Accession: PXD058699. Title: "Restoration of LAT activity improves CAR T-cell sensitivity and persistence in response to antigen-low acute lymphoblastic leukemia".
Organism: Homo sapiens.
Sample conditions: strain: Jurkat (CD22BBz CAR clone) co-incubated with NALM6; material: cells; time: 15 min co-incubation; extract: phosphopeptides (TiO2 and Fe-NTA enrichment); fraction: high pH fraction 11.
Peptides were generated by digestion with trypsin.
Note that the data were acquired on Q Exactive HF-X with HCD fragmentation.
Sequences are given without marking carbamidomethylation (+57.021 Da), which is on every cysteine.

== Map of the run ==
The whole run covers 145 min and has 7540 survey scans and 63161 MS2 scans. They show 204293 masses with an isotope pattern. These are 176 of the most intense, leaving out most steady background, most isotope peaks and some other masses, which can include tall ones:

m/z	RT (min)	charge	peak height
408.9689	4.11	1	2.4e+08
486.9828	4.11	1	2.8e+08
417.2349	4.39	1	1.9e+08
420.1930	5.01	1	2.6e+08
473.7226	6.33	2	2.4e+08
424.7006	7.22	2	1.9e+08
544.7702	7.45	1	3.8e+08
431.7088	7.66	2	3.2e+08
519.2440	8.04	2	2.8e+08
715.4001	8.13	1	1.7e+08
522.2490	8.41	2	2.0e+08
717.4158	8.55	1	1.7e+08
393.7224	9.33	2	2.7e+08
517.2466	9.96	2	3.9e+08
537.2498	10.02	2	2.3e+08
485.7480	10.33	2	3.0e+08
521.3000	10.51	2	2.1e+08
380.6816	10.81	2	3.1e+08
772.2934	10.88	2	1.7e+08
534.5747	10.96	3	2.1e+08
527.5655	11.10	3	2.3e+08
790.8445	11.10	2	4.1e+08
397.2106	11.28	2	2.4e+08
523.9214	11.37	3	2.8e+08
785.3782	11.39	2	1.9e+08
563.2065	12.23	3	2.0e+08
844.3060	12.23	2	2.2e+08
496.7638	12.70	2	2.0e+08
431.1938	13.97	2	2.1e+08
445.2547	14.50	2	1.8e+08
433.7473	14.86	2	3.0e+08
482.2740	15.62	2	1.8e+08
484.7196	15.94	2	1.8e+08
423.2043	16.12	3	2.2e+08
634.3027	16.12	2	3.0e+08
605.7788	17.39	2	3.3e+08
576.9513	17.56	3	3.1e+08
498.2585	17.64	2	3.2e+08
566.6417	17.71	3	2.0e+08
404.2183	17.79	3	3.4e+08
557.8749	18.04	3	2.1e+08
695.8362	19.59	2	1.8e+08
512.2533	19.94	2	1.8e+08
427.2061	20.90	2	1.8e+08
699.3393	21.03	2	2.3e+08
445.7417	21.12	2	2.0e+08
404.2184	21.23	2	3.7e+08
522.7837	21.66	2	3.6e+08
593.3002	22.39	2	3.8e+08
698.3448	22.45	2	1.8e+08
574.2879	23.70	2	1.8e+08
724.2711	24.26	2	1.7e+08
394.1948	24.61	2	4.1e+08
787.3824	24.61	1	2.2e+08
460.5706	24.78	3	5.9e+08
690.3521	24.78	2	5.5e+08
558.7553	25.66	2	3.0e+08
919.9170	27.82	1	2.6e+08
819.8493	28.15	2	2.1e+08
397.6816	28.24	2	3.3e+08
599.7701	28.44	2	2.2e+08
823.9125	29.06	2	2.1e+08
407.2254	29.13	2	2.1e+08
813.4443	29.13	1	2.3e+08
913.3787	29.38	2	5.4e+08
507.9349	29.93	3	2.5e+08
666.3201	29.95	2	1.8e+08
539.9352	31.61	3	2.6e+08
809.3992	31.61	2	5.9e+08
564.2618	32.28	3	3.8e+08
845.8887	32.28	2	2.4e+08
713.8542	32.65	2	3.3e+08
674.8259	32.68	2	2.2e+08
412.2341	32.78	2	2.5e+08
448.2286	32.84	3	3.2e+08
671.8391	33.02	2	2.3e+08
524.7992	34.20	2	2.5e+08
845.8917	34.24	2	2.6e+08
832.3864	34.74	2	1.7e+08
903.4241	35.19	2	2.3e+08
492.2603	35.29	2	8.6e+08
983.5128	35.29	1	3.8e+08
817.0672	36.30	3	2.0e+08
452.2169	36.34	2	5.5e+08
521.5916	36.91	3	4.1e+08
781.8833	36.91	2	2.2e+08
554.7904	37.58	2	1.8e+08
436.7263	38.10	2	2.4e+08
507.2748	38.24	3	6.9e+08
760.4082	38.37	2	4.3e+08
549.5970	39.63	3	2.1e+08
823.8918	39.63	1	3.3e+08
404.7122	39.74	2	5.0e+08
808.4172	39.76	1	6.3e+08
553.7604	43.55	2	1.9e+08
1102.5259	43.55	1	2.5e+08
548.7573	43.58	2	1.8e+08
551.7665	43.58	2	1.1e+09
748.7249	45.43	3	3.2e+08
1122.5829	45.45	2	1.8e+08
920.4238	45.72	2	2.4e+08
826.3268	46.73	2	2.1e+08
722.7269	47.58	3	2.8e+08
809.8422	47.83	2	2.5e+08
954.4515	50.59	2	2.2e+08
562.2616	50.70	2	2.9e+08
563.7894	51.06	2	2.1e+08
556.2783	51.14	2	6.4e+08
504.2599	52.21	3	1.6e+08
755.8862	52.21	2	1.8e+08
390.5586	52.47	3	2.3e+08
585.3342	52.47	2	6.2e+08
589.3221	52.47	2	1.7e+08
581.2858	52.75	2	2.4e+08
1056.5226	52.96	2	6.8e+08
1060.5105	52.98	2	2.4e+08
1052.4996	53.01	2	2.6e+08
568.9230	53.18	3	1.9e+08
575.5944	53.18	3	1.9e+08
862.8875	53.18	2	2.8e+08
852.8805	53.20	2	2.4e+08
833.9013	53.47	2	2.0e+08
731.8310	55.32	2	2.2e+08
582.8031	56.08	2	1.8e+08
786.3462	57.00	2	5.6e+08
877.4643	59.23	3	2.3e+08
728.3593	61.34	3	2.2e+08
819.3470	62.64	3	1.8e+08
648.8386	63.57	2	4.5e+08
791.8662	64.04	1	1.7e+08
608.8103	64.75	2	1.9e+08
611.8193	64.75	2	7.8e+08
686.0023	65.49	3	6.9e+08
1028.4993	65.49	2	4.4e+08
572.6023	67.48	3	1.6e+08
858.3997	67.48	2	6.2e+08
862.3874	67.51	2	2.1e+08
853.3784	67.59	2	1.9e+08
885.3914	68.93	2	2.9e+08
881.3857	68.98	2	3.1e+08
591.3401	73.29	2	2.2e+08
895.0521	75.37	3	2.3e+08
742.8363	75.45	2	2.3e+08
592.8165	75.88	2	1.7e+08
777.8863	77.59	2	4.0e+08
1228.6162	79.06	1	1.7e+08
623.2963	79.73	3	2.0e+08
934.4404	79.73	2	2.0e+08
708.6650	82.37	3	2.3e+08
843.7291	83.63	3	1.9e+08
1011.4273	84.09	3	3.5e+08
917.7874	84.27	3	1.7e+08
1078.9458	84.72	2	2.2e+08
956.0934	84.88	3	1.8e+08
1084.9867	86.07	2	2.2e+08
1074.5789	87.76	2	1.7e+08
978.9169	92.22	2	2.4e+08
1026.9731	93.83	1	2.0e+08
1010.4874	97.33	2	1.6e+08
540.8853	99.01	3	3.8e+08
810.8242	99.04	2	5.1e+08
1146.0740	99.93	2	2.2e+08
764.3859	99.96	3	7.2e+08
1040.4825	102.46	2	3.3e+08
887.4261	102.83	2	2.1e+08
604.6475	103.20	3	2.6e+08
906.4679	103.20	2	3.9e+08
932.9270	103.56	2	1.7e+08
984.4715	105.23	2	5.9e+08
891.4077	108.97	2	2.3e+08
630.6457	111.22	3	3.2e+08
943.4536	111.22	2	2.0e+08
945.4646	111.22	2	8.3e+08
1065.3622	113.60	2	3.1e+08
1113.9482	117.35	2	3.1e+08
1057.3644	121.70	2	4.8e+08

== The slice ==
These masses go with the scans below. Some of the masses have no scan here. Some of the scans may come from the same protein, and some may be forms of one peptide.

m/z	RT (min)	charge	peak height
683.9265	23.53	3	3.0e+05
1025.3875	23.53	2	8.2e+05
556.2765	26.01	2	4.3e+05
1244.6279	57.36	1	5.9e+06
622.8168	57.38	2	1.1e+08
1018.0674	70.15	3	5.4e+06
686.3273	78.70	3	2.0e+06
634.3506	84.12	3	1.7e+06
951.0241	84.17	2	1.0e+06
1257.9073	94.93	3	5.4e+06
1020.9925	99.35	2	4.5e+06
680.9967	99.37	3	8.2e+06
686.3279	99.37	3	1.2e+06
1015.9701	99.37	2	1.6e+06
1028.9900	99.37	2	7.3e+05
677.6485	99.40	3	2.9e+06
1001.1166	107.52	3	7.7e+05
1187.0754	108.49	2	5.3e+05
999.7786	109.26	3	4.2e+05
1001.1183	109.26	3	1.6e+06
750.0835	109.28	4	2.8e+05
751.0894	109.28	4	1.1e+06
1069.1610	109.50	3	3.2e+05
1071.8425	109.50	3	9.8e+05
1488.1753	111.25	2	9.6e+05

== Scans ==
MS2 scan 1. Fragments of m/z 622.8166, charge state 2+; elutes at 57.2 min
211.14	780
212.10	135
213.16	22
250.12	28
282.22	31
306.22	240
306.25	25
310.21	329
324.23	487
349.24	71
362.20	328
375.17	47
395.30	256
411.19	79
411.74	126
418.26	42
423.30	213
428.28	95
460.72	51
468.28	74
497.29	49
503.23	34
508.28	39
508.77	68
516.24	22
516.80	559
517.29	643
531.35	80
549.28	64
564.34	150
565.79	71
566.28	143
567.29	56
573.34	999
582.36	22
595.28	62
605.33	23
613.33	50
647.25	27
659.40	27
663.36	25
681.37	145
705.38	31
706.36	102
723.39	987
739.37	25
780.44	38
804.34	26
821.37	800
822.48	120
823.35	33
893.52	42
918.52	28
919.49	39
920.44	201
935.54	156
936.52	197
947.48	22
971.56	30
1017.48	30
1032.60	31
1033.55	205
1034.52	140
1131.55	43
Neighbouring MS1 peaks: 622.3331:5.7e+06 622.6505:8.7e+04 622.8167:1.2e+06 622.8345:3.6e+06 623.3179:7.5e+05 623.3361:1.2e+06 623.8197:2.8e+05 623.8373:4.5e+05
Peptide: IPNYQLS[Phospho]PTK[Label:2H(4)] [near certain]
From: Nibrin (NBN, O60934)
Assignments: 211.14 -> b2 | 349.24 -> y3 | 375.17 -> internal PNY | 411.74 -> y7-H3PO4(2+) | 418.26 -> y4-H3PO4 | 460.72 -> y7(2+) | 503.23 -> internal PNYQ | 516.24 -> y4 | 517.29 -> y9-H3PO4(2+) | 531.35 -> y5-H3PO4 | 566.28 -> y9(2+) | 659.40 -> y6-H3PO4 | 739.37 -> y6-H2O | 822.48 -> y7-H3PO4 | 920.44 -> y7 | 936.52 -> y8-H3PO4 | 1017.48 -> y8-NH3 | 1033.55 -> y9-H3PO4 | 1131.55 -> y9

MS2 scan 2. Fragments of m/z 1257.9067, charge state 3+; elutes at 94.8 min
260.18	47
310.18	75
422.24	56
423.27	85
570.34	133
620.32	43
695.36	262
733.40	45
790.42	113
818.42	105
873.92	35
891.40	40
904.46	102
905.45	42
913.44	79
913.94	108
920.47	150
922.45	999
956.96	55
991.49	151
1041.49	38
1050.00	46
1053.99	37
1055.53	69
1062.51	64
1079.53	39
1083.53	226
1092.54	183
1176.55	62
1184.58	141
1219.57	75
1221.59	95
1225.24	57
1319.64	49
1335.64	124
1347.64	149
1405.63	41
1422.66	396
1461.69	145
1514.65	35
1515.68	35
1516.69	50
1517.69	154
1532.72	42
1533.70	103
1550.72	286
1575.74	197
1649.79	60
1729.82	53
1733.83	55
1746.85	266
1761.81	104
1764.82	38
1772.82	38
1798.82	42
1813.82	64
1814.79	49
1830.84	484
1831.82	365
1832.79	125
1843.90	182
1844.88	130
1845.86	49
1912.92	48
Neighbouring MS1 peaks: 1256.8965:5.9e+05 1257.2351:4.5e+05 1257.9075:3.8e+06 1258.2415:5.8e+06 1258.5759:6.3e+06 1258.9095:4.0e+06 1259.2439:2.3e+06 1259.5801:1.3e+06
Peptide: R[Label:13C(6)]PYTGNPQYTYNNWS[Phospho]PPVQSNETSNGYFLER[Label:13C(6)] [near certain]
From: Ubiquitin carboxyl-terminal hydrolase 9X (USP9X, Q93008)
Assignments: 260.18 -> b2 | 310.18 -> y2 | 422.24 -> internal PPVQ | 423.27 -> y3 | 570.34 -> y4 | 695.36 -> b6 | 733.40 -> y5 | 790.42 -> y6 | 873.92 -> y15(2+) | 904.46 -> y7 | 913.44 -> y16-H2O(2+) | 913.94 -> y16-NH3(2+) | 920.47 -> b8 | 922.45 -> y16(2+) | 956.96 -> y17-H3PO4(2+) | 991.49 -> y8 | 1050.00 -> y18-H3PO4(2+) | 1062.51 -> b18-H3PO4(2+) | 1083.53 -> b9 | 1092.54 -> y9 | 1184.58 -> b10 | 1221.59 -> y10 | 1225.24 -> p-H3PO4(3+) | 1319.64 -> a11 | 1335.64 -> y11 | 1347.64 -> b11 | 1405.63 -> y12-NH3 | 1422.66 -> y12 | 1461.69 -> b12 | 1532.72 -> y13-H2O | 1533.70 -> y13-NH3 | 1550.72 -> y13 | 1575.74 -> b13 | 1649.79 -> y14 | 1729.82 -> y15-NH3 | 1733.83 -> a14 | 1746.85 -> y15 | 1761.81 -> b14 | 1830.84 -> b15-H3PO4 | 1843.90 -> y16 | 1912.92 -> y17-H3PO4

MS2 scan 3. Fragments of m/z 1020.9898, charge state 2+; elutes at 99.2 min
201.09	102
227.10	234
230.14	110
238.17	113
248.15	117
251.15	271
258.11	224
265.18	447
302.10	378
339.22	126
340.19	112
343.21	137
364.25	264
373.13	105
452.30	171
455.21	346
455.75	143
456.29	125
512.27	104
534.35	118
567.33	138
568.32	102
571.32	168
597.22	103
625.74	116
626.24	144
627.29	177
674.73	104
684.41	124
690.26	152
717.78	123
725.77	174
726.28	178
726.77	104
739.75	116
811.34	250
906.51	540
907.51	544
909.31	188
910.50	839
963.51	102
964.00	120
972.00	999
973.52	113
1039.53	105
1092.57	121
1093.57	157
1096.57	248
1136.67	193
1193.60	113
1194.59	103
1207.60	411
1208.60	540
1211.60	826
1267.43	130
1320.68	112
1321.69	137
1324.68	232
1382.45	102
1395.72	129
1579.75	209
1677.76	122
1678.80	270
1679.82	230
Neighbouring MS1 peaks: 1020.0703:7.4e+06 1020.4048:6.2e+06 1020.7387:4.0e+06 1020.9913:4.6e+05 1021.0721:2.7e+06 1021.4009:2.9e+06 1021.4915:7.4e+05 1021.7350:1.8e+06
Peptide: S[Phospho]SLGDMFSPIR[Label:13C(6)]DDAVVNK[Label:2H(4)] [long shot]
From: Protein NEDD1 (NEDD1, Q8NHV4), if the peptide is right
Assignments: 248.15 -> y2-NH3 | 265.18 -> y2 | 364.25 -> y3 | 534.35 -> y5 | 972.00 -> p-H3PO4(2+) | 1136.67 -> y10 | 1579.75 -> b15-H3PO4 | 1677.76 -> b15 | 1678.80 -> b16-H3PO4

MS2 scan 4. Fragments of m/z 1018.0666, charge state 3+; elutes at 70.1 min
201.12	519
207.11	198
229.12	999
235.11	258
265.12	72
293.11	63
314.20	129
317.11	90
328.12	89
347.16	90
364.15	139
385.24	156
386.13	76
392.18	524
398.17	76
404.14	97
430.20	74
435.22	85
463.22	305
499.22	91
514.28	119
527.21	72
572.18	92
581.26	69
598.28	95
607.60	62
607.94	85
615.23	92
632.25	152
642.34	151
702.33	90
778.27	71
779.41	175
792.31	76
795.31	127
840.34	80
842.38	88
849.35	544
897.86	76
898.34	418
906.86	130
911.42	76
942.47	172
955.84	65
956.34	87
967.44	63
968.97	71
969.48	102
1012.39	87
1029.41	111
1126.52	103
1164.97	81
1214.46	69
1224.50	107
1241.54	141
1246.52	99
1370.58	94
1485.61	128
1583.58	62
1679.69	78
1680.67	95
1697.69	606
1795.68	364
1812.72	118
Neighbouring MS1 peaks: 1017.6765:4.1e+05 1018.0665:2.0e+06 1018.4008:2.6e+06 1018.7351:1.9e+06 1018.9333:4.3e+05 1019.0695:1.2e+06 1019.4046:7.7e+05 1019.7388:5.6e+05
Peptide: VEYAYSDNSLDPDDEDS[Phospho]DYHQEAYK[Label:2H(4)] [near certain]
From: Isoform Alpha of Max-like protein X (MLX, Q9UH92-2)
Assignments: 201.12 -> a2 | 207.11 -> internal YA-CO | 229.12 -> b2 | 235.11 -> internal YA | 265.12 -> internal EY-CO | 293.11 -> internal EY | 314.20 -> y2 | 317.11 -> internal SDN | 328.12 -> internal DPD | 364.15 -> internal EYA | 385.24 -> y3 | 392.18 -> b3 | 398.17 -> internal YAY | 404.14 -> internal SDNS | 430.20 -> internal DNSL | 435.22 -> a4 | 463.22 -> b4 | 514.28 -> y4 | 527.21 -> internal EYAY | 572.18 -> internal PDDED | 642.34 -> y5 | 779.41 -> y6 | 792.31 -> y12(2+) | 849.35 -> y14-H3PO4(2+) | 898.34 -> y14(2+) | 906.86 -> y15-H3PO4(2+) | 942.47 -> y7 | 955.84 -> y15(2+) | 956.34 -> y15(2+) iso1 | 1012.39 -> y16(2+) | 1029.41 -> b9 | 1126.52 -> y9-H3PO4 | 1164.97 -> y20-H3PO4(2+) | 1224.50 -> y9 | 1241.54 -> y10-H3PO4 | 1246.52 -> y21-H3PO4(2+) | 1370.58 -> y11-H3PO4 | 1485.61 -> y12-H3PO4 | 1583.58 -> y12 | 1697.69 -> y14-H3PO4 | 1795.68 -> y14 | 1812.72 -> y15-H3PO4

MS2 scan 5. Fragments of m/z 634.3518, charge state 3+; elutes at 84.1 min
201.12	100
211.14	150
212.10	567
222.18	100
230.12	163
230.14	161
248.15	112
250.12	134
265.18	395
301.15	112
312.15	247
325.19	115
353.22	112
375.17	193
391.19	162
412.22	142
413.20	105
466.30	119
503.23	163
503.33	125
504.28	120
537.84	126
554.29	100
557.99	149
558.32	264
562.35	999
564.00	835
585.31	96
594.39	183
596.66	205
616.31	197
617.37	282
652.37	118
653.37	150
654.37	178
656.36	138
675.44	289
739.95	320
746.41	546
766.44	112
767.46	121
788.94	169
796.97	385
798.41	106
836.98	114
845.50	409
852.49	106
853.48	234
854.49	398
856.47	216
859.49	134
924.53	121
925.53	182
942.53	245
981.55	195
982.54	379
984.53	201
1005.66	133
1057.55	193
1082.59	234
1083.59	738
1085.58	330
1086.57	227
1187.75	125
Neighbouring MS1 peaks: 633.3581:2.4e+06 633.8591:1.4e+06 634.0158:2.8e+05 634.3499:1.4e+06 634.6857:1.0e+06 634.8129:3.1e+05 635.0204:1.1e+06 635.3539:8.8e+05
Relative to scan 1, this peptide measures about 656.41 Da heavier. Shared peaks include that scan's b2. Moved by the same mass, divided by the ion's charge: that scan's y3 to 1005.66 (y9 here), y7(2+) to 788.94 (y13(2+) here).
Peptide: IPNYQLS[Phospho]PTK[Label:2H(4)]LPSINK[Label:2H(4)] [near certain]
From: Nibrin (NBN, O60934)
Assignments: 211.14 -> b2 | 248.15 -> y2-NH3 | 265.18 -> y2 | 325.19 -> b3 | 375.17 -> internal PNY | 412.22 -> internal PSIN | 503.23 -> internal PNYQ | 503.33 -> y9(2+) | 537.84 -> y10-H3PO4(2+) | 562.35 -> y5 | 594.39 -> y11-H3PO4(2+) | 596.66 -> y15(3+) | 616.31 -> b5 | 675.44 -> y6 | 739.95 -> y13-H3PO4(2+) | 788.94 -> y13(2+) | 796.97 -> y14-H3PO4(2+) | 798.41 -> b7-H3PO4 | 845.50 -> y15-H3PO4(2+) | 1005.66 -> y9 | 1187.75 -> y11-H3PO4

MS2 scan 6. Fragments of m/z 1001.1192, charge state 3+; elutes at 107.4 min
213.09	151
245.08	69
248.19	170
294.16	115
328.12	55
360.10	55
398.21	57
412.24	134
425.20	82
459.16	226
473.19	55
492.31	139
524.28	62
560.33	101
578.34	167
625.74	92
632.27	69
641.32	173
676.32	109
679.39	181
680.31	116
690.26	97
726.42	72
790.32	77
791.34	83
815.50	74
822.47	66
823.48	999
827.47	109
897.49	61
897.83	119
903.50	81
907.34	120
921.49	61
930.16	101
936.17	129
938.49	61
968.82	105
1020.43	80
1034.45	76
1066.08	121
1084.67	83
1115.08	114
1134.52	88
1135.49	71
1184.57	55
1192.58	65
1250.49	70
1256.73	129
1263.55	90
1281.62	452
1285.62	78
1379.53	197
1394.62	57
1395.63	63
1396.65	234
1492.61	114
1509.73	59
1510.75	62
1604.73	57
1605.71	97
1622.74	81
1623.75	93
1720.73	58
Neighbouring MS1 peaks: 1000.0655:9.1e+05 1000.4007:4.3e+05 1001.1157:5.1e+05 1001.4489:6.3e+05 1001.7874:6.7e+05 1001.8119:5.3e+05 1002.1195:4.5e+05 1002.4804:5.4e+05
Peptide: VGHMS[Phospho]SVELDDELLDPDMDPPHPFPK[Label:2H(4)] [toss-up]; VGHMSS[Phospho]VELDDELLDPDMDPPHPFPK[Label:2H(4)] [toss-up]
The doubt is over which residue is modified.
From: H(+)/Cl(-) exchange transporter 7 (CLCN7, P51798)
Assignments (first sequence): 213.09 -> internal DP | 245.08 -> internal DE | 248.19 -> y2 | 294.16 -> b3 | 328.12 -> internal DPD | 360.10 -> internal DDE | 412.24 -> y7(2+) | 425.20 -> b4 | 459.16 -> internal DPDM | 473.19 -> internal ELDD | 492.31 -> y4 | 625.74 -> b11(2+) | 641.32 -> y11(2+) | 680.31 -> b7-H3PO4 | 690.26 -> b12(2+) | 726.42 -> y6 | 823.48 -> y7 | 907.34 -> b8 | 921.49 -> y8-NH3 | 938.49 -> y8 | 1020.43 -> b9 | 1184.57 -> y10 | 1250.49 -> b11 | 1281.62 -> y11 | 1379.53 -> b12 | 1394.62 -> b13-H3PO4 | 1395.63 -> b13-H3PO4 iso1 | 1396.65 -> y12 | 1492.61 -> b13 | 1509.73 -> y13 | 1605.71 -> b14 | 1622.74 -> b15-H3PO4 | 1623.75 -> b15-H3PO4 iso1 | 1720.73 -> b15

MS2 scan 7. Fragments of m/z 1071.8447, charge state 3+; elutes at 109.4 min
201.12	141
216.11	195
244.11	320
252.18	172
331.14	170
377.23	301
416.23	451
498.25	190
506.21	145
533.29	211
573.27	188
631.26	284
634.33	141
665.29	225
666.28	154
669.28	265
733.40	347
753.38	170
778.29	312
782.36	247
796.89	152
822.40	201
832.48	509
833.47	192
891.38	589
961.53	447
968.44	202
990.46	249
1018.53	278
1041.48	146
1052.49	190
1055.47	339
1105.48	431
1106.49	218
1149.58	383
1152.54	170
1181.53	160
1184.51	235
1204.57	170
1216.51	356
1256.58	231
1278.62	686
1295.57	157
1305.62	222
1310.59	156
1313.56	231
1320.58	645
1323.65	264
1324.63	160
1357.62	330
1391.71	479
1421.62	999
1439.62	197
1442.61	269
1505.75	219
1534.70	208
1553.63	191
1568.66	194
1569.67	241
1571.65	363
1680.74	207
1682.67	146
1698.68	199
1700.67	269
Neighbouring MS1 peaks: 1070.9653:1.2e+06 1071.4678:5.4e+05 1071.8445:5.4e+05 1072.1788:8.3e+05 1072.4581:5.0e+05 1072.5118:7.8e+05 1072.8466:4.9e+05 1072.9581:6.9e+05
Peptide: K[Label:2H(4)]EGISDVVEGMELNSSITSQDVLM[Oxidation]SS[Phospho]PEK[Label:2H(4)] [likely]; K[Label:2H(4)]EGISDVVEGMELNSSITSQDVLM[Oxidation]S[Phospho]SPEK[Label:2H(4)] [long shot]
The doubt is over which residue is modified.
From: Disks large-associated protein 5 (DLGAP5, Q15398)
Assignments (first sequence): 201.12 -> internal IS | 377.23 -> y3 | 533.29 -> y5-H3PO4 | 631.26 -> y5 | 634.33 -> b6 | 733.40 -> b7 | 753.38 -> b14(2+) | 778.29 -> y6 | 796.89 -> b15(2+) | 832.48 -> b8 | 891.38 -> y7 | 961.53 -> b9 | 968.44 -> y17(2+) | 990.46 -> y8 | 1018.53 -> b10 | 1041.48 -> y9-CH4SO | 1105.48 -> y9 | 1149.58 -> b11 | 1216.51 -> y10-NH3 | 1278.62 -> b12 | 1320.58 -> y11 | 1323.65 -> y12-H3PO4 | 1357.62 -> y12-CH4SO | 1391.71 -> b13 | 1421.62 -> y12 | 1505.75 -> b14 | 1534.70 -> y13

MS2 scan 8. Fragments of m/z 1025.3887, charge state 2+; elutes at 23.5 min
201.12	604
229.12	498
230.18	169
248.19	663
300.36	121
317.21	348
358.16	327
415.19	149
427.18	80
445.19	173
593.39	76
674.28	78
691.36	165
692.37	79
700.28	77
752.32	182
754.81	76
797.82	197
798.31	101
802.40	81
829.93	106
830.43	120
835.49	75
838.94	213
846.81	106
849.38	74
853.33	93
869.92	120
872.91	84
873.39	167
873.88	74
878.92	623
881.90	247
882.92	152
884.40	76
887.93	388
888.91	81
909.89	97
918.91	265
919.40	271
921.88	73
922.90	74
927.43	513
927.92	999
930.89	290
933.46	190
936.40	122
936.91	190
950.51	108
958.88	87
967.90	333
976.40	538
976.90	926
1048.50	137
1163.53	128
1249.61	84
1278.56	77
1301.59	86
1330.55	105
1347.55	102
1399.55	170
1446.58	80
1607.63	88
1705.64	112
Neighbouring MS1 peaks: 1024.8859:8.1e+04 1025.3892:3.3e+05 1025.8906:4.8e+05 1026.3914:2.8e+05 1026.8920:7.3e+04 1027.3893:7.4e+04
Peptide: DLESCS[Phospho]DDDNQGSK[Label:2H(4)]S[Phospho]PK[Label:2H(4)] [near certain]
From: G patch domain-containing protein 4 (GPATCH4, Q5T3I0)
Assignments: 201.12 -> a2 | 229.12 -> b2 | 230.18 -> y2-H2O | 248.19 -> y2 | 317.21 -> y3-H3PO4 | 358.16 -> b3 | 415.19 -> y3 | 427.18 -> b4-H2O | 445.19 -> b4 | 593.39 -> y6-H3PO4 | 674.28 -> y12-H3PO4(2+) | 691.36 -> y6 | 797.82 -> y14-H3PO4(2+) | 802.40 -> y7-NH3 | 835.49 -> y8-H3PO4 | 846.81 -> y14(2+) | 933.46 -> y8 | 950.51 -> y9-H3PO4 | 976.40 -> p-H3PO4(2+) | 976.90 -> p-H3PO4(2+) iso1 | 1048.50 -> y9 | 1163.53 -> y10 | 1278.56 -> y11

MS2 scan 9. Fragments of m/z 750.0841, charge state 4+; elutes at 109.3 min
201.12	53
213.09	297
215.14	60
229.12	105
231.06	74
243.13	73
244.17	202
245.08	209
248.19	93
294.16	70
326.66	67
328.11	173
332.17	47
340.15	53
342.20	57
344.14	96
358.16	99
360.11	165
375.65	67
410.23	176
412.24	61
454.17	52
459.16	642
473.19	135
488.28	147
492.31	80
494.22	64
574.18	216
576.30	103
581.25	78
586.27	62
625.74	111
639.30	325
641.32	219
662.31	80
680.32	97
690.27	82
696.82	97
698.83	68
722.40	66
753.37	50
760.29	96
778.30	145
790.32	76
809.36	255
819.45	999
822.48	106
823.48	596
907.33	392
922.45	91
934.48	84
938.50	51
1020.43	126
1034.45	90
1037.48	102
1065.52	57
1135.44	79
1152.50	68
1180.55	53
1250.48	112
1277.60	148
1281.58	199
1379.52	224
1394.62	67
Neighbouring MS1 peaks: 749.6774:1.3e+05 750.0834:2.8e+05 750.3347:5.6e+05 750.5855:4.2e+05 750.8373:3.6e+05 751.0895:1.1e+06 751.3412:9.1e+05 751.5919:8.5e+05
Peptide: VGHMS[Phospho]SVELDDELLDPDMDPPHPFPK [very likely]; VGHMSS[Phospho]VELDDELLDPDMDPPHPFPK [long shot]
The doubt is over which residue is modified.
From: H(+)/Cl(-) exchange transporter 7 (CLCN7, P51798)
Assignments (first sequence): 201.12 -> internal VE-CO | 213.09 -> internal DP | 215.14 -> internal EL-CO | 229.12 -> internal VE | 231.06 -> internal DD | 243.13 -> internal EL | 244.17 -> y2 | 245.08 -> internal DE | 294.16 -> b3 | 328.11 -> internal DPD | 332.17 -> internal PPH | 340.15 -> internal ELD-H2O | 342.20 -> internal VEL | 358.16 -> internal ELD | 360.11 -> internal DDE | 410.23 -> y7(2+) | 454.17 -> b8(2+) | 459.16 -> internal DPDM | 473.19 -> internal ELDD | 488.28 -> y4 | 494.22 -> b5-H3PO4 | 574.18 -> b5-H2O | 576.30 -> internal PPHPF | 581.25 -> b6-H3PO4 | 625.74 -> b11(2+) | 639.30 -> y11(2+) | 680.32 -> b7-H3PO4 | 690.27 -> b12(2+) | 696.82 -> y12(2+) | 722.40 -> y6 | 753.37 -> y13(2+) | 760.29 -> b7-H2O | 778.30 -> b7 | 809.36 -> b8-H3PO4 | 819.45 -> y7 | 907.33 -> b8 | 922.45 -> b9-H3PO4 | 934.48 -> y8 | 1020.43 -> b9 | 1037.48 -> b10-H3PO4 | 1065.52 -> y9 | 1135.44 -> b10 | 1152.50 -> b11-H3PO4 | 1180.55 -> y10 | 1250.48 -> b11 | 1277.60 -> y11 | 1379.52 -> b12 | 1394.62 -> b13-H3PO4

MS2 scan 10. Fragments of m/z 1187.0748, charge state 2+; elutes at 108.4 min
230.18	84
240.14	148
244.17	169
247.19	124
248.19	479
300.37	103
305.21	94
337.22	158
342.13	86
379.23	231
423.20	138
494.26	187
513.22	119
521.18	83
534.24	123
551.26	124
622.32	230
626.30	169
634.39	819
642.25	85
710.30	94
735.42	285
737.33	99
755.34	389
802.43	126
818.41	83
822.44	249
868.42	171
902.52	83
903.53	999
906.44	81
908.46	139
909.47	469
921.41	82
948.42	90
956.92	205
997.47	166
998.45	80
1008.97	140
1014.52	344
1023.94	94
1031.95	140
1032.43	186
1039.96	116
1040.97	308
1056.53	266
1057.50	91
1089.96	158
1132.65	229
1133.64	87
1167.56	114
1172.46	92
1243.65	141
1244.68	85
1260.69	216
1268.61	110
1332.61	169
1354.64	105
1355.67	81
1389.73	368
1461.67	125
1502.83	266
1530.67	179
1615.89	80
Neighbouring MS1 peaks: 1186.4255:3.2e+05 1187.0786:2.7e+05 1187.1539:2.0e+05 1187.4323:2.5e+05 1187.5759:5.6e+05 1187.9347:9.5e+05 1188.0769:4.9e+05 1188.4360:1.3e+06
Peptide: IETS[Phospho]CSLLEQTQPATPSLWK[Label:2H(4)] [toss-up]; IET[Phospho]SCSLLEQTQPATPSLWK[Label:2H(4)] [long shot]; IETSCS[Phospho]LLEQTQPATPSLWK[Label:2H(4)] [long shot]
The doubt is over which residue is modified.
From: Nibrin (NBN, O60934)
Assignments (first sequence): 337.22 -> y2 | 634.39 -> y5 | 903.53 -> y8 | 1057.50 -> y18-NH3(2+) | 1132.65 -> y10 | 1243.65 -> y11-NH3 | 1260.69 -> y11 | 1389.73 -> y12 | 1502.83 -> y13 | 1615.89 -> y14

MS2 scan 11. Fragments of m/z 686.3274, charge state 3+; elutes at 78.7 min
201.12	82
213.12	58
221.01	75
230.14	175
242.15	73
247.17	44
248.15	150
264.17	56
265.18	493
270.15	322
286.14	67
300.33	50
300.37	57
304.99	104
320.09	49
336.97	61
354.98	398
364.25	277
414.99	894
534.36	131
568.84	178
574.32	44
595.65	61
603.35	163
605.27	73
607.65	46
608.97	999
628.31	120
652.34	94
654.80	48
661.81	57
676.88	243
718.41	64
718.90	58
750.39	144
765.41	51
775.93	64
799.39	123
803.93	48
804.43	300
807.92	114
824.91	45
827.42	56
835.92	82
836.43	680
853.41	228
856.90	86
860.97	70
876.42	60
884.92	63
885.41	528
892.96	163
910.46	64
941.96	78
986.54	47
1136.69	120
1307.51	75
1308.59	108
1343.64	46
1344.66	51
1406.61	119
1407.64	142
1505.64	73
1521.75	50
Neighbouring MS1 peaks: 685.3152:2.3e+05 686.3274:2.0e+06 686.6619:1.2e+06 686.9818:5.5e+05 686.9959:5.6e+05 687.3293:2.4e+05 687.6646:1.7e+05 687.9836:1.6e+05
Peptide: SSLGDM[Oxidation]FS[Phospho]PIR[Label:13C(6)]DDAVVNK[Label:2H(4)] [near certain]
From: Protein NEDD1 (NEDD1, Q8NHV4)
Assignments: 201.12 -> internal SL | 247.17 -> y2-H2O | 248.15 -> y2-NH3 | 265.18 -> y2 | 270.15 -> b3-H2O | 286.14 -> internal LGD | 320.09 -> internal GDM[Oxidation] | 364.25 -> y3 | 534.36 -> y5 | 568.84 -> y10(2+) | 603.35 -> y11-H3PO4(2+) | 628.31 -> y16(3+) | 652.34 -> y11(2+) | 676.88 -> y12-H3PO4(2+) | 750.39 -> y13-H3PO4(2+) | 799.39 -> y13(2+) | 807.92 -> y14-H3PO4(2+) | 824.91 -> y14-CH4SO(2+) | 836.43 -> y15-H3PO4(2+) | 853.41 -> y15-CH4SO(2+) | 856.90 -> y14(2+) | 876.42 -> y15-H2O(2+) | 885.41 -> y15(2+) | 892.96 -> y16-H3PO4(2+) | 941.96 -> y16(2+)

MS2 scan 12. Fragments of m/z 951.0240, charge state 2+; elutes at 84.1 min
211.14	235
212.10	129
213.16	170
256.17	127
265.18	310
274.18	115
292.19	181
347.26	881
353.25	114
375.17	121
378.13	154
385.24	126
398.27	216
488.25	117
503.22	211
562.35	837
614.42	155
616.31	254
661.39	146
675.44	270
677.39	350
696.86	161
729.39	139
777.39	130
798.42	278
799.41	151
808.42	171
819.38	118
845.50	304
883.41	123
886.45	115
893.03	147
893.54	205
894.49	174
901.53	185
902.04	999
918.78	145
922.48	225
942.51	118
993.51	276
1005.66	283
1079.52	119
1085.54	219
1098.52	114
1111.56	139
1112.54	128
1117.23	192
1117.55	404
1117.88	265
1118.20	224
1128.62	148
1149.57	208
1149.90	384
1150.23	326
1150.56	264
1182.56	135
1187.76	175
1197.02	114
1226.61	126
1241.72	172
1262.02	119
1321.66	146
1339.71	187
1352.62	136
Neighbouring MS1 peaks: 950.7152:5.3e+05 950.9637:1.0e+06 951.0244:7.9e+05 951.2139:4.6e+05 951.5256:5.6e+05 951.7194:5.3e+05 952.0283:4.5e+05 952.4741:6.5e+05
The same neutral mass as scan 5, at another charge and at about the same time. The peaks in common include scan 5's b2, b5, y2, y5, y6 and y9.
Peptide: IPNYQLS[Phospho]PTK[Label:2H(4)]LPSINK[Label:2H(4)] [near certain]
From: Nibrin (NBN, O60934)
Assignments: 211.14 -> b2 | 265.18 -> y2 | 347.26 -> internal TK[Label:2H(4)]L | 375.17 -> internal PNY | 488.25 -> b4 | 503.22 -> internal PNYQ | 562.35 -> y5 | 616.31 -> b5 | 675.44 -> y6 | 729.39 -> b6 | 798.42 -> b7-H3PO4 | 845.50 -> y15-H3PO4(2+) | 894.49 -> y15(2+) | 902.04 -> p-H3PO4(2+) | 942.51 -> p-NH3(2+) | 1005.66 -> y9 | 1128.62 -> b10-H3PO4 | 1187.76 -> y11-H3PO4 | 1226.61 -> b10 | 1241.72 -> b11-H3PO4 | 1339.71 -> b11

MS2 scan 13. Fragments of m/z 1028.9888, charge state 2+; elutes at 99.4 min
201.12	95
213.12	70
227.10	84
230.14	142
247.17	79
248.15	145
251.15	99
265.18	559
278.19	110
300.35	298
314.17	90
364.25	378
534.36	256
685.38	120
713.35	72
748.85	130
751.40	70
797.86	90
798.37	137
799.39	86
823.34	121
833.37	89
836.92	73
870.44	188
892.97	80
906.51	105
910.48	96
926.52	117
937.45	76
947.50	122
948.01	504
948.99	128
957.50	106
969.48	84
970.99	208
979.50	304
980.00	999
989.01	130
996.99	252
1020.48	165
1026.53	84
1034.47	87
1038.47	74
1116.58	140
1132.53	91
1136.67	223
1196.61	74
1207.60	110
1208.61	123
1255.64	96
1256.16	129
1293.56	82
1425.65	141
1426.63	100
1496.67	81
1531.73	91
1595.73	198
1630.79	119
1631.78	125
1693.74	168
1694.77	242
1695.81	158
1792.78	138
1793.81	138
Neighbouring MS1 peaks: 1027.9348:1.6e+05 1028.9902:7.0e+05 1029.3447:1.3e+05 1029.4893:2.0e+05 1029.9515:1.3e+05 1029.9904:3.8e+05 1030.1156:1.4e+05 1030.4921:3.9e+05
Same neutral mass as scan 11, at another charge, but 21 min later. Shared peaks include that scan's y2, y3, y5 and y13(2+).
Peptide: SSLGDM[Oxidation]FS[Phospho]PIR[Label:13C(6)]DDAVVNK[Label:2H(4)] [very likely]
From: Protein NEDD1 (NEDD1, Q8NHV4)
Assignments: 201.12 -> internal SL | 247.17 -> y2-H2O | 248.15 -> y2-NH3 | 265.18 -> y2 | 364.25 -> y3 | 534.36 -> y5 | 748.85 -> b14-H3PO4(2+) | 798.37 -> b15-H3PO4(2+) | 799.39 -> y13(2+) | 823.34 -> b8-H3PO4 | 892.97 -> y16-H3PO4(2+) | 926.52 -> y8 | 980.00 -> p-H3PO4(2+) | 996.99 -> p-CH4SO(2+) | 1020.48 -> p-NH3(2+) | 1136.67 -> y10 | 1293.56 -> b11 | 1425.65 -> b13-H3PO4 | 1496.67 -> b14-H3PO4 | 1595.73 -> b15-H3PO4 | 1693.74 -> b15 | 1694.77 -> y14-H2O | 1792.78 -> b16

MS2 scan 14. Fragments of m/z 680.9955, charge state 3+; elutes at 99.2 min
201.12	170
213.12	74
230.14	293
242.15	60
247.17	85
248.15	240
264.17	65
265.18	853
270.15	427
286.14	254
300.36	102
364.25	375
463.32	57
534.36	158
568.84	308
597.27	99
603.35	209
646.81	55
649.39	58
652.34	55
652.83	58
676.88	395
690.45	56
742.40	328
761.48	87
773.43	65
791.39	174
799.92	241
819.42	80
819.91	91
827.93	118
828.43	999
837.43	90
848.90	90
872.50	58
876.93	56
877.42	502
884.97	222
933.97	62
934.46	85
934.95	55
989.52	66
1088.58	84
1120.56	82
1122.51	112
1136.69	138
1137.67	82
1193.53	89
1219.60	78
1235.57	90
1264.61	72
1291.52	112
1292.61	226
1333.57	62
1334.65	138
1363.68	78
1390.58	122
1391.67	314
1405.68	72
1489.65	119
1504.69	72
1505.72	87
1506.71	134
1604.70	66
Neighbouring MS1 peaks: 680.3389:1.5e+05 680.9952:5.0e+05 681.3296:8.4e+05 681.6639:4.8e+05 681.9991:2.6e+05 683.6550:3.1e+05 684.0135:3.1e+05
Relative to scan 11, the neutral mass is about 16.00 Da lighter. Recurring here: scan 11's y2, y3, y5, y10(2+) and y11(2+). Shifted by that mass, divided by the ion's charge: scan 11's y13(2+) to 791.39, y14(2+) to 848.90, y15(2+) to 877.42, y16(2+) to 933.97.
Peptide: SSLGDMFS[Phospho]PIR[Label:13C(6)]DDAVVNK[Label:2H(4)] [near certain]
From: Protein NEDD1 (NEDD1, Q8NHV4)
Assignments: 201.12 -> internal SL | 247.17 -> y2-H2O | 248.15 -> y2-NH3 | 265.18 -> y2 | 270.15 -> b3-H2O | 286.14 -> internal LGD | 364.25 -> y3 | 463.32 -> y4 | 534.36 -> y5 | 568.84 -> y10(2+) | 603.35 -> y11-H3PO4(2+) | 649.39 -> y6 | 652.34 -> y11(2+) | 676.88 -> y12-H3PO4(2+) | 742.40 -> y13-H3PO4(2+) | 791.39 -> y13(2+) | 799.92 -> y14-H3PO4(2+) | 828.43 -> y15-H3PO4(2+) | 848.90 -> y14(2+) | 877.42 -> y15(2+) | 884.97 -> y16-H3PO4(2+) | 933.97 -> y16(2+) | 934.46 -> y16(2+) iso1

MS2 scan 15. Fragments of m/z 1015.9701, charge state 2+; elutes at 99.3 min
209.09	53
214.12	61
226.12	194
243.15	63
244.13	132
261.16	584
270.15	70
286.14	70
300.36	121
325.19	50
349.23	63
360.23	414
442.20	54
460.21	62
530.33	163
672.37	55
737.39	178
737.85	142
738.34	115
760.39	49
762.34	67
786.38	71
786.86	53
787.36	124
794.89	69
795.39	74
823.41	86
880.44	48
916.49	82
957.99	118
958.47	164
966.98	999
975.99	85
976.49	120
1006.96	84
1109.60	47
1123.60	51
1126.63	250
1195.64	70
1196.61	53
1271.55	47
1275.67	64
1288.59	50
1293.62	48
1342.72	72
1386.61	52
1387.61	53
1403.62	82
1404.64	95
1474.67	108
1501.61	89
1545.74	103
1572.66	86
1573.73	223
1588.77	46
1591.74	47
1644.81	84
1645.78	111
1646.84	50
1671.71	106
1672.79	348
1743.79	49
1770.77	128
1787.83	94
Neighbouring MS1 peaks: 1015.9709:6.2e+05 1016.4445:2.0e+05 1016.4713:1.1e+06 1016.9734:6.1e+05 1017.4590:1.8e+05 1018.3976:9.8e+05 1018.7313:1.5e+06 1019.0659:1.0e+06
Peptide: SSLGDMFS[Phospho]PIRDDAVVNK [near certain]
From: Protein NEDD1 (NEDD1, Q8NHV4)
Assignments: 214.12 -> internal VN | 243.15 -> y2-H2O | 244.13 -> y2-NH3 | 261.16 -> y2 | 270.15 -> b3-H2O | 286.14 -> internal LGD | 360.23 -> y3 | 442.20 -> b5-H2O | 460.21 -> b5 | 530.33 -> y5 | 737.39 -> y13-H3PO4(2+) | 737.85 -> b14-H3PO4(2+) | 760.39 -> y7 | 786.38 -> y13(2+) | 787.36 -> b15-H3PO4(2+) | 794.89 -> y14-H3PO4(2+) | 795.39 -> y14-H3PO4(2+) iso1 | 823.41 -> y15-H3PO4(2+) | 916.49 -> y8 | 966.98 -> p-H3PO4(2+) | 1006.96 -> p-H2O(2+) | 1109.60 -> y10-NH3 | 1126.63 -> y10 | 1195.64 -> y11-H3PO4 | 1271.55 -> b11 | 1288.59 -> b12-H3PO4 | 1293.62 -> y11 | 1342.72 -> y12-H3PO4 | 1403.62 -> b13-H3PO4 | 1474.67 -> b14-H3PO4 | 1501.61 -> b13 | 1572.66 -> b14 | 1573.73 -> b15-H3PO4 | 1588.77 -> y14-H3PO4 | 1645.78 -> y15-H3PO4 | 1671.71 -> b15 | 1672.79 -> b16-H3PO4 | 1743.79 -> y15 | 1770.77 -> b16

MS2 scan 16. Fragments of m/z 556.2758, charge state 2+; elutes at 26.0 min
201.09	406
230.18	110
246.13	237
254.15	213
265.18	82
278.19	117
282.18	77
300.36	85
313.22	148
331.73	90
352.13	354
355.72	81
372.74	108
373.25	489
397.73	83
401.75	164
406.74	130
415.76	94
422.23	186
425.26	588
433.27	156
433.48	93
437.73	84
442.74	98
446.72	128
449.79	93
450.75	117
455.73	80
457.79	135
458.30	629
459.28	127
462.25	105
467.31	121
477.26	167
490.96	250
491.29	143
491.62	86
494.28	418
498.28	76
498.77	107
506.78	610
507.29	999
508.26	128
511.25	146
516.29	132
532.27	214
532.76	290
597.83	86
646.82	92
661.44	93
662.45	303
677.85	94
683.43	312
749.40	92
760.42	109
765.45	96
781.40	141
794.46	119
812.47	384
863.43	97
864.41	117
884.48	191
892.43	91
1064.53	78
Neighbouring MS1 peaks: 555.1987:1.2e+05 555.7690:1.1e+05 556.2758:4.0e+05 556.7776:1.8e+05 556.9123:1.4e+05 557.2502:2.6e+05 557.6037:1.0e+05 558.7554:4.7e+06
Peptide: LGT[Phospho]PK[Label:2H(4)]S[Phospho]VNK[Label:2H(4)] [near certain]
From: Disks large-associated protein 5 (DLGAP5, Q15398)
Assignments: 254.15 -> b3-H3PO4 | 265.18 -> y2 | 331.73 -> y6-H3PO4(2+) | 352.13 -> b3 | 422.23 -> y7-H3PO4(2+) | 433.27 -> y4-H3PO4 | 450.75 -> y8-H3PO4(2+) | 507.29 -> p-H3PO4(2+) | 662.45 -> y6-H3PO4 | 749.40 -> b7-H3PO4 | 760.42 -> y6 | 863.43 -> b8-H3PO4

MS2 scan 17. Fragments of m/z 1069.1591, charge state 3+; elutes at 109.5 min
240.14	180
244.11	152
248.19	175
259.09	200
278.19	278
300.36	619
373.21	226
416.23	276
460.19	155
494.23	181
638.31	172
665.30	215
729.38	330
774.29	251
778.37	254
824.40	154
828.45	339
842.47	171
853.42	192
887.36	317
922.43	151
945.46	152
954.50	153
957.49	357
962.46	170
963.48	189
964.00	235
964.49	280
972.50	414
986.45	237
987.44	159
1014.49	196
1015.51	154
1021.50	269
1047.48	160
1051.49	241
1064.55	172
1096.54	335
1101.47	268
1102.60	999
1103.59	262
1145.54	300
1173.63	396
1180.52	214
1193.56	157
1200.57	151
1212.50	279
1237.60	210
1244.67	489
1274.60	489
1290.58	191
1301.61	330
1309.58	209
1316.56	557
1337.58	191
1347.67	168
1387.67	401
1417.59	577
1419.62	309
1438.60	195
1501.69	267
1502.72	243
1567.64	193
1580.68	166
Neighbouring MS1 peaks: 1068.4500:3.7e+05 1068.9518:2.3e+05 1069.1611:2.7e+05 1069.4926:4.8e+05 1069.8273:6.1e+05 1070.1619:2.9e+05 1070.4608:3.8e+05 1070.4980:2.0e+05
Peptide: KEGISDVVEGMELNSSITSQDVLM[Oxidation]SS[Phospho]PEK [likely]; KEGISDVVEGMELNSSITSQDVLM[Oxidation]S[Phospho]SPEK [long shot]
The doubt is over which residue is modified.
From: Disks large-associated protein 5 (DLGAP5, Q15398)
Assignments (first sequence): 240.14 -> b2-H2O | 373.21 -> y3 | 729.38 -> b7 | 774.29 -> y6 | 828.45 -> b8 | 887.36 -> y7 | 922.43 -> y8-CH4SO | 945.46 -> b18(2+) | 957.49 -> b9 | 1014.49 -> b10 | 1047.48 -> y19-H3PO4(2+) | 1101.47 -> y9 | 1145.54 -> b11 | 1180.52 -> y21-H2O(2+) | 1212.50 -> y10-NH3 | 1274.60 -> b12 | 1316.56 -> y11 | 1337.58 -> y24-NH3(2+) | 1387.67 -> b13 | 1417.59 -> y12 | 1501.69 -> b14

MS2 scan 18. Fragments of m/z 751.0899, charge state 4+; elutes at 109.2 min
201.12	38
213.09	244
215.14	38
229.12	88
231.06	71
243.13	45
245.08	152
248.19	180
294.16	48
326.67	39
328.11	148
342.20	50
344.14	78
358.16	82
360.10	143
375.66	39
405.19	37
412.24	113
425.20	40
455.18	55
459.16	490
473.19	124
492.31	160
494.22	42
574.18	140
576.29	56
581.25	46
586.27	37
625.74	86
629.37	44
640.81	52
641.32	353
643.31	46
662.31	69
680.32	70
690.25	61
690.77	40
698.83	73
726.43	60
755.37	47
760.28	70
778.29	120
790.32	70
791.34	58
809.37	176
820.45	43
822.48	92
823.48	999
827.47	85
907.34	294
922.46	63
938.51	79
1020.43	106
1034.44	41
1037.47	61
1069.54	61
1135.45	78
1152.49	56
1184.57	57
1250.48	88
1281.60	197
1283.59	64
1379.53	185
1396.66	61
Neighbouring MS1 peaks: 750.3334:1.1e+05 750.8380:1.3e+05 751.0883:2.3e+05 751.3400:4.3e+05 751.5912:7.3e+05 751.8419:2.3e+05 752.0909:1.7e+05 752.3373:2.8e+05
Against scan 9, the neutral mass is about 4.02 Da heavier. Recurring here: that scan's b3, b7, b8, b9, b10, b11, b11(2+) and b12. Shifted by that mass, divided by the ion's charge: that scan's y2 to 248.19, y4 to 492.31, y6 to 726.43, y7 to 823.48, y7(2+) to 412.24.
Peptide: VGHMS[Phospho]SVELDDELLDPDMDPPHPFPK[Label:2H(4)] [likely]; VGHMSS[Phospho]VELDDELLDPDMDPPHPFPK[Label:2H(4)] [long shot]
The doubt is over which residue is modified.
From: H(+)/Cl(-) exchange transporter 7 (CLCN7, P51798)
Assignments (first sequence): 201.12 -> internal VE-CO | 213.09 -> internal DP | 215.14 -> internal EL-CO | 229.12 -> internal VE | 231.06 -> internal DD | 243.13 -> internal EL | 245.08 -> internal DE | 248.19 -> y2 | 294.16 -> b3 | 328.11 -> internal DPD | 342.20 -> internal VEL | 358.16 -> internal ELD | 360.10 -> internal DDE | 405.19 -> b8-H3PO4(2+) | 412.24 -> y7(2+) | 425.20 -> b4 | 459.16 -> internal DPDM | 473.19 -> internal ELDD | 492.31 -> y4 | 494.22 -> b5-H3PO4 | 574.18 -> b5-H2O | 576.29 -> internal PPHPF | 581.25 -> b6-H3PO4 | 625.74 -> b11(2+) | 629.37 -> y5 | 641.32 -> y11(2+) | 680.32 -> b7-H3PO4 | 698.83 -> y12(2+) | 726.43 -> y6 | 755.37 -> y13(2+) | 760.28 -> b7-H2O | 778.29 -> b7 | 809.37 -> b8-H3PO4 | 823.48 -> y7 | 907.34 -> b8 | 922.46 -> b9-H3PO4 | 938.51 -> y8 | 1020.43 -> b9 | 1037.47 -> b10-H3PO4 | 1069.54 -> y9 | 1135.45 -> b10 | 1152.49 -> b11-H3PO4 | 1184.57 -> y10 | 1250.48 -> b11 | 1379.53 -> b12 | 1396.66 -> y12

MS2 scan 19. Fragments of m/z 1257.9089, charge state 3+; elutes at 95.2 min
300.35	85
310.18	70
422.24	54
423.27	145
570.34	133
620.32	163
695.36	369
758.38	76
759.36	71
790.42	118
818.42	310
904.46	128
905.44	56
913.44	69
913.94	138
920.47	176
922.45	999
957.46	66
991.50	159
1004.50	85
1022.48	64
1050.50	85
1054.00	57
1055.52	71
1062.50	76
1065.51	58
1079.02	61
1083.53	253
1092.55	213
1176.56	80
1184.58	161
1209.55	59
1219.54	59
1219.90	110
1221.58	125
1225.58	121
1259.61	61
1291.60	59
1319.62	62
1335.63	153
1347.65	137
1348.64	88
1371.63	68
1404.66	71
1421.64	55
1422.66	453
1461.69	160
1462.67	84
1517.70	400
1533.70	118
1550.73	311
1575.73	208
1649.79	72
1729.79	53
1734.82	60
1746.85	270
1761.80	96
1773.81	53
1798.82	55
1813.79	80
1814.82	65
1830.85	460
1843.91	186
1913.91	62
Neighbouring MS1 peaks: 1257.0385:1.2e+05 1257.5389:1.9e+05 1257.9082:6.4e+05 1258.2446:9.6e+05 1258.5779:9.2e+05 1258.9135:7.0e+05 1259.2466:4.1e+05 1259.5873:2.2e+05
Same precursor as scan 2 and at about the same time. The peaks in common include that scan's y10, y11, y12, y13, y14, y15, y16 and y16(2+).
Peptide: R[Label:13C(6)]PYTGNPQYTYNNWS[Phospho]PPVQSNETSNGYFLER[Label:13C(6)] [near certain]
From: Ubiquitin carboxyl-terminal hydrolase 9X (USP9X, Q93008)
Assignments: 310.18 -> y2 | 422.24 -> internal PPVQ | 423.27 -> y3 | 570.34 -> y4 | 695.36 -> b6 | 790.42 -> y6 | 904.46 -> y7 | 913.44 -> y16-H2O(2+) | 913.94 -> y16-NH3(2+) | 920.47 -> b8 | 922.45 -> y16(2+) | 991.50 -> y8 | 1062.50 -> b18-H3PO4(2+) | 1065.51 -> b9-H2O | 1083.53 -> b9 | 1092.55 -> y9 | 1184.58 -> b10 | 1221.58 -> y10 | 1291.60 -> b22-H3PO4(2+) | 1335.63 -> y11 | 1347.65 -> b11 | 1404.66 -> y12-H2O | 1422.66 -> y12 | 1461.69 -> b12 | 1533.70 -> y13-NH3 | 1550.73 -> y13 | 1575.73 -> b13 | 1649.79 -> y14 | 1729.79 -> y15-NH3 | 1746.85 -> y15 | 1761.80 -> b14 | 1830.85 -> b15-H3PO4 | 1843.91 -> y16

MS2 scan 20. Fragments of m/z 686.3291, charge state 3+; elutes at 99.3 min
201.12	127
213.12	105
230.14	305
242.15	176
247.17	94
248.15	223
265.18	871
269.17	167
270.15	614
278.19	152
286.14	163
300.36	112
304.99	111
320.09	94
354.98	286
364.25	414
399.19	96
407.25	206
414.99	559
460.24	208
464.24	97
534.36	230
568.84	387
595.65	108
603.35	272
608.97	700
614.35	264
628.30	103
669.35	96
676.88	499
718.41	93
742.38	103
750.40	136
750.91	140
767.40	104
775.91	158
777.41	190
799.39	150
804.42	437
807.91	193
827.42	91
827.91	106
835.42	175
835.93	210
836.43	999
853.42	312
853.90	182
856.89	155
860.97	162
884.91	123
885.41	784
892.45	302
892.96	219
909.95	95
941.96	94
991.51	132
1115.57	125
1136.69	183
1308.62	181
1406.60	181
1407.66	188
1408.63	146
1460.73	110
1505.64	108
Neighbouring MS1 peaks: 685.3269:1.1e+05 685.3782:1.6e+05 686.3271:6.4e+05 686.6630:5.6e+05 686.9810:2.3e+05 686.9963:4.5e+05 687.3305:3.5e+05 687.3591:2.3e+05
The same neutral mass as scan 13, in a different charge state and at about the same time. Recurring here: scan 13's y2, y3, y5 and y13(2+).
Peptide: SSLGDM[Oxidation]FS[Phospho]PIR[Label:13C(6)]DDAVVNK[Label:2H(4)] [near certain]
From: Protein NEDD1 (NEDD1, Q8NHV4)
Assignments: 201.12 -> internal SL | 247.17 -> y2-H2O | 248.15 -> y2-NH3 | 265.18 -> y2 | 270.15 -> b3-H2O | 286.14 -> internal LGD | 320.09 -> internal GDM[Oxidation] | 364.25 -> y3 | 534.36 -> y5 | 568.84 -> y10(2+) | 603.35 -> y11-H3PO4(2+) | 628.30 -> y16(3+) | 676.88 -> y12-H3PO4(2+) | 750.40 -> y13-H3PO4(2+) | 750.91 -> y13-H3PO4(2+) iso1 | 799.39 -> y13(2+) | 807.91 -> y14-H3PO4(2+) | 836.43 -> y15-H3PO4(2+) | 853.42 -> y15-CH4SO(2+) | 856.89 -> y14(2+) | 885.41 -> y15(2+) | 892.96 -> y16-H3PO4(2+) | 909.95 -> y16-CH4SO(2+) | 941.96 -> y16(2+)

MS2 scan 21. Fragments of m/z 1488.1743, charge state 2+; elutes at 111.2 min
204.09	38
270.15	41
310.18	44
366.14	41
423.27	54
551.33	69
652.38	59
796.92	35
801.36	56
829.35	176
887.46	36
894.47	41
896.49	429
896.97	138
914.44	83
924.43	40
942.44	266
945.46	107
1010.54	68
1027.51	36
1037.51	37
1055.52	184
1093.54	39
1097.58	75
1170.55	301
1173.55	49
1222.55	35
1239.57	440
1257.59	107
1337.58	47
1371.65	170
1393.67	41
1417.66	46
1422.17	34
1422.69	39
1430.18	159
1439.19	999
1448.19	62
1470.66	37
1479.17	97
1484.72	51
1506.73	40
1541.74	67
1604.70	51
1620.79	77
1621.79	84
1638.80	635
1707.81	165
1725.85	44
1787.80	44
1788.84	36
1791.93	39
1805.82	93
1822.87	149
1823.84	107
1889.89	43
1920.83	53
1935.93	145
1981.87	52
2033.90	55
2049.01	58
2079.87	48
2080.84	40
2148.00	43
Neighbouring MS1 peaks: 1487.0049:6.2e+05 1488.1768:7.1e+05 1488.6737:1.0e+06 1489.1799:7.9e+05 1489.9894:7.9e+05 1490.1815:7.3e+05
Peptide: SLTTECHLLDS[Phospho]PGLNCSNPFTQLER[Label:13C(6)] [near certain]
From: Disks large-associated protein 5 (DLGAP5, Q15398)
Assignments: 310.18 -> y2 | 423.27 -> y3 | 551.33 -> y4 | 652.38 -> y5 | 801.36 -> a7 | 829.35 -> b7 | 896.49 -> y7 | 914.44 -> a8 | 924.43 -> b8-H2O | 942.44 -> b8 | 1010.54 -> y8 | 1037.51 -> b9-H2O | 1055.52 -> b9 | 1093.54 -> y19-H3PO4(2+) | 1097.58 -> y9 | 1170.55 -> b10 | 1173.55 -> y20-H3PO4(2+) | 1222.55 -> y20(2+) | 1239.57 -> b11-H3PO4 | 1257.59 -> y10 | 1337.58 -> y22(2+) | 1371.65 -> y11 | 1439.19 -> p-H3PO4(2+) | 1479.17 -> p-H2O(2+) | 1484.72 -> y12 | 1506.73 -> b14-H3PO4 | 1541.74 -> y13 | 1604.70 -> b14 | 1620.79 -> b15-H3PO4 | 1621.79 -> y14-NH3 | 1638.80 -> y14 | 1707.81 -> y15-H3PO4 | 1787.80 -> y15-H2O | 1805.82 -> y15 | 1822.87 -> y16-H3PO4 | 1920.83 -> y16 | 1935.93 -> y17-H3PO4 | 1981.87 -> b18-H3PO4 | 2033.90 -> y17 | 2049.01 -> y18-H3PO4 | 2079.87 -> b18

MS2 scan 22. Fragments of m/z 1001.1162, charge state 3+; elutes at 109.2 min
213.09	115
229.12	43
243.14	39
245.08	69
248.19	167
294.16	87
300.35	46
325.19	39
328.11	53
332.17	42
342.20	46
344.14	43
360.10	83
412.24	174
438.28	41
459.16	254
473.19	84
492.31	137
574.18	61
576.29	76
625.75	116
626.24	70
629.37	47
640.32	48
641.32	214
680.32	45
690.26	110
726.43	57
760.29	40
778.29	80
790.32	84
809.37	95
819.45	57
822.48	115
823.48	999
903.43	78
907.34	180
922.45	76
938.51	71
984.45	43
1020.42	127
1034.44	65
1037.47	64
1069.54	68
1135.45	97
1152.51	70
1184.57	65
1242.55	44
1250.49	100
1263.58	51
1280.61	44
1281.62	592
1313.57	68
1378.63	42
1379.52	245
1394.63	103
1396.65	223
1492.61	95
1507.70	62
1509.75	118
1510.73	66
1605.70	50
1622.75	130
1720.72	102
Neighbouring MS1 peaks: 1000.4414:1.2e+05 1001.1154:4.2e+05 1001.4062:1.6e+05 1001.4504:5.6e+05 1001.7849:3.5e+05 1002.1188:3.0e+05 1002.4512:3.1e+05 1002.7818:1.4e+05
Relative to scan 9, the neutral mass is about 4.02 Da heavier. Shared peaks include scan 9's b7, b8, b9, b10, b11, b11(2+), b12 and b12(2+). Shifted by that mass, divided by the ion's charge: scan 9's y2 to 248.19, y4 to 492.31, y6 to 726.43, y7 to 823.48, y7(2+) to 412.24.
Peptide: VGHMS[Phospho]SVELDDELLDPDMDPPHPFPK[Label:2H(4)] [likely]; VGHMSS[Phospho]VELDDELLDPDMDPPHPFPK[Label:2H(4)] [long shot]
The doubt is over which residue is modified.
From: H(+)/Cl(-) exchange transporter 7 (CLCN7, P51798)
Assignments (first sequence): 213.09 -> internal DP | 229.12 -> internal VE | 243.14 -> internal EL | 245.08 -> internal DE | 248.19 -> y2 | 294.16 -> b3 | 328.11 -> internal DPD | 332.17 -> internal PPH | 342.20 -> internal VEL | 360.10 -> internal DDE | 412.24 -> y7(2+) | 459.16 -> internal DPDM | 473.19 -> internal ELDD | 492.31 -> y4 | 574.18 -> b5-H2O | 576.29 -> internal PPHPF | 625.75 -> b11(2+) | 629.37 -> y5 | 641.32 -> y11(2+) | 680.32 -> b7-H3PO4 | 690.26 -> b12(2+) | 726.43 -> y6 | 760.29 -> b7-H2O | 778.29 -> b7 | 809.37 -> b8-H3PO4 | 823.48 -> y7 | 907.34 -> b8 | 922.45 -> b9-H3PO4 | 938.51 -> y8 | 1020.42 -> b9 | 1037.47 -> b10-H3PO4 | 1069.54 -> y9 | 1135.45 -> b10 | 1152.51 -> b11-H3PO4 | 1184.57 -> y10 | 1250.49 -> b11 | 1281.62 -> y11 | 1378.63 -> y12-H2O | 1379.52 -> b12 | 1394.63 -> b13-H3PO4 | 1396.65 -> y12 | 1492.61 -> b13 | 1507.70 -> b14-H3PO4 | 1509.75 -> y13 | 1605.70 -> b14 | 1622.75 -> b15-H3PO4 | 1720.72 -> b15

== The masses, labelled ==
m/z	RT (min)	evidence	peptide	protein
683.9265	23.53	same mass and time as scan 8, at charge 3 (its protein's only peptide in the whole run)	DLESCS[Phospho]DDDNQGSK[Label:2H(4)]S[Phospho]PK[Label:2H(4)]	GPATCH4 (rests on one peptide)
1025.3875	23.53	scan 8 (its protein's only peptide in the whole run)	DLESCS[Phospho]DDDNQGSK[Label:2H(4)]S[Phospho]PK[Label:2H(4)]	GPATCH4 (rests on one peptide)
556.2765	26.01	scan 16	LGT[Phospho]PK[Label:2H(4)]S[Phospho]VNK[Label:2H(4)]	DLGAP5
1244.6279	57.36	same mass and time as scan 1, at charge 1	IPNYQLS[Phospho]PTK[Label:2H(4)]	NBN
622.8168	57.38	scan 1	IPNYQLS[Phospho]PTK[Label:2H(4)]	NBN
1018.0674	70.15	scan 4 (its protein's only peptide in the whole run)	VEYAYSDNSLDPDDEDS[Phospho]DYHQEAYK[Label:2H(4)]	MLX (rests on one peptide)
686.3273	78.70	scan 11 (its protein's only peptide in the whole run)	SSLGDM[Oxidation]FS[Phospho]PIR[Label:13C(6)]DDAVVNK[Label:2H(4)]	NEDD1 (rests on one peptide)
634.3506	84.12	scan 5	IPNYQLS[Phospho]PTK[Label:2H(4)]LPSINK[Label:2H(4)]	NBN
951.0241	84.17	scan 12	IPNYQLS[Phospho]PTK[Label:2H(4)]LPSINK[Label:2H(4)]	NBN
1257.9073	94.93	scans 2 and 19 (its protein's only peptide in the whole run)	R[Label:13C(6)]PYTGNPQYTYNNWS[Phospho]PPVQSNETSNGYFLER[Label:13C(6)]	USP9X (rests on one peptide)
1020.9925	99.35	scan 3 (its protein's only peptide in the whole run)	S[Phospho]SLGDMFSPIR[Label:13C(6)]DDAVVNK[Label:2H(4)] (only a guess)	NEDD1, if the peptide is right (rests on one peptide)
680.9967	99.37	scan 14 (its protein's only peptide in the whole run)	SSLGDMFS[Phospho]PIR[Label:13C(6)]DDAVVNK[Label:2H(4)]	NEDD1 (rests on one peptide)
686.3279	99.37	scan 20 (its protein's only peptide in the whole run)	SSLGDM[Oxidation]FS[Phospho]PIR[Label:13C(6)]DDAVVNK[Label:2H(4)]	NEDD1 (rests on one peptide)
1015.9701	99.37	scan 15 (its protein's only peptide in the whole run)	SSLGDMFS[Phospho]PIRDDAVVNK	NEDD1 (rests on one peptide)
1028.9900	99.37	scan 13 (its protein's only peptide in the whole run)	SSLGDM[Oxidation]FS[Phospho]PIR[Label:13C(6)]DDAVVNK[Label:2H(4)]	NEDD1 (rests on one peptide)
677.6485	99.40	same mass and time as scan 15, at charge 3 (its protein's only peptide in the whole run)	SSLGDMFS[Phospho]PIRDDAVVNK	NEDD1 (rests on one peptide)
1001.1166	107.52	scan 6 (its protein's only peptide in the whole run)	VGHMS[Phospho]SVELDDELLDPDMDPPHPFPK[Label:2H(4)] (site uncertain)	CLCN7 (rests on one peptide)
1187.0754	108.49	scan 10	IETS[Phospho]CSLLEQTQPATPSLWK[Label:2H(4)] (site uncertain)	NBN
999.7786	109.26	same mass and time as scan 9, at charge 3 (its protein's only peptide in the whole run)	VGHMS[Phospho]SVELDDELLDPDMDPPHPFPK (site uncertain)	CLCN7 (rests on one peptide)
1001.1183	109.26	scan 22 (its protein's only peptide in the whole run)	VGHMS[Phospho]SVELDDELLDPDMDPPHPFPK[Label:2H(4)] (site uncertain)	CLCN7 (rests on one peptide)
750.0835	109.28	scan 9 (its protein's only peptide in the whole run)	VGHMS[Phospho]SVELDDELLDPDMDPPHPFPK (site uncertain)	CLCN7 (rests on one peptide)
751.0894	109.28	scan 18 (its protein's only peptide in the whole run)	VGHMS[Phospho]SVELDDELLDPDMDPPHPFPK[Label:2H(4)] (site uncertain)	CLCN7 (rests on one peptide)
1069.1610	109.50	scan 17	KEGISDVVEGMELNSSITSQDVLM[Oxidation]SS[Phospho]PEK (site uncertain)	DLGAP5
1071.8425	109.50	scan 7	K[Label:2H(4)]EGISDVVEGMELNSSITSQDVLM[Oxidation]SS[Phospho]PEK[Label:2H(4)] (site uncertain)	DLGAP5
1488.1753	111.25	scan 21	SLTTECHLLDS[Phospho]PGLNCSNPFTQLER[Label:13C(6)]	DLGAP5

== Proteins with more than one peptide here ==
- Scans 1, 5, 10 and 12: 3 peptides of Nibrin (NBN, O60934). These scans cover residues 426-441 and 483-502 of its 754 residues.
- Scans 7, 16, 17 and 21: 3 peptides of Disks large-associated protein 5 (DLGAP5, Q15398). These scans cover residues 637-645, 742-770 and 796-820 of its 846 residues.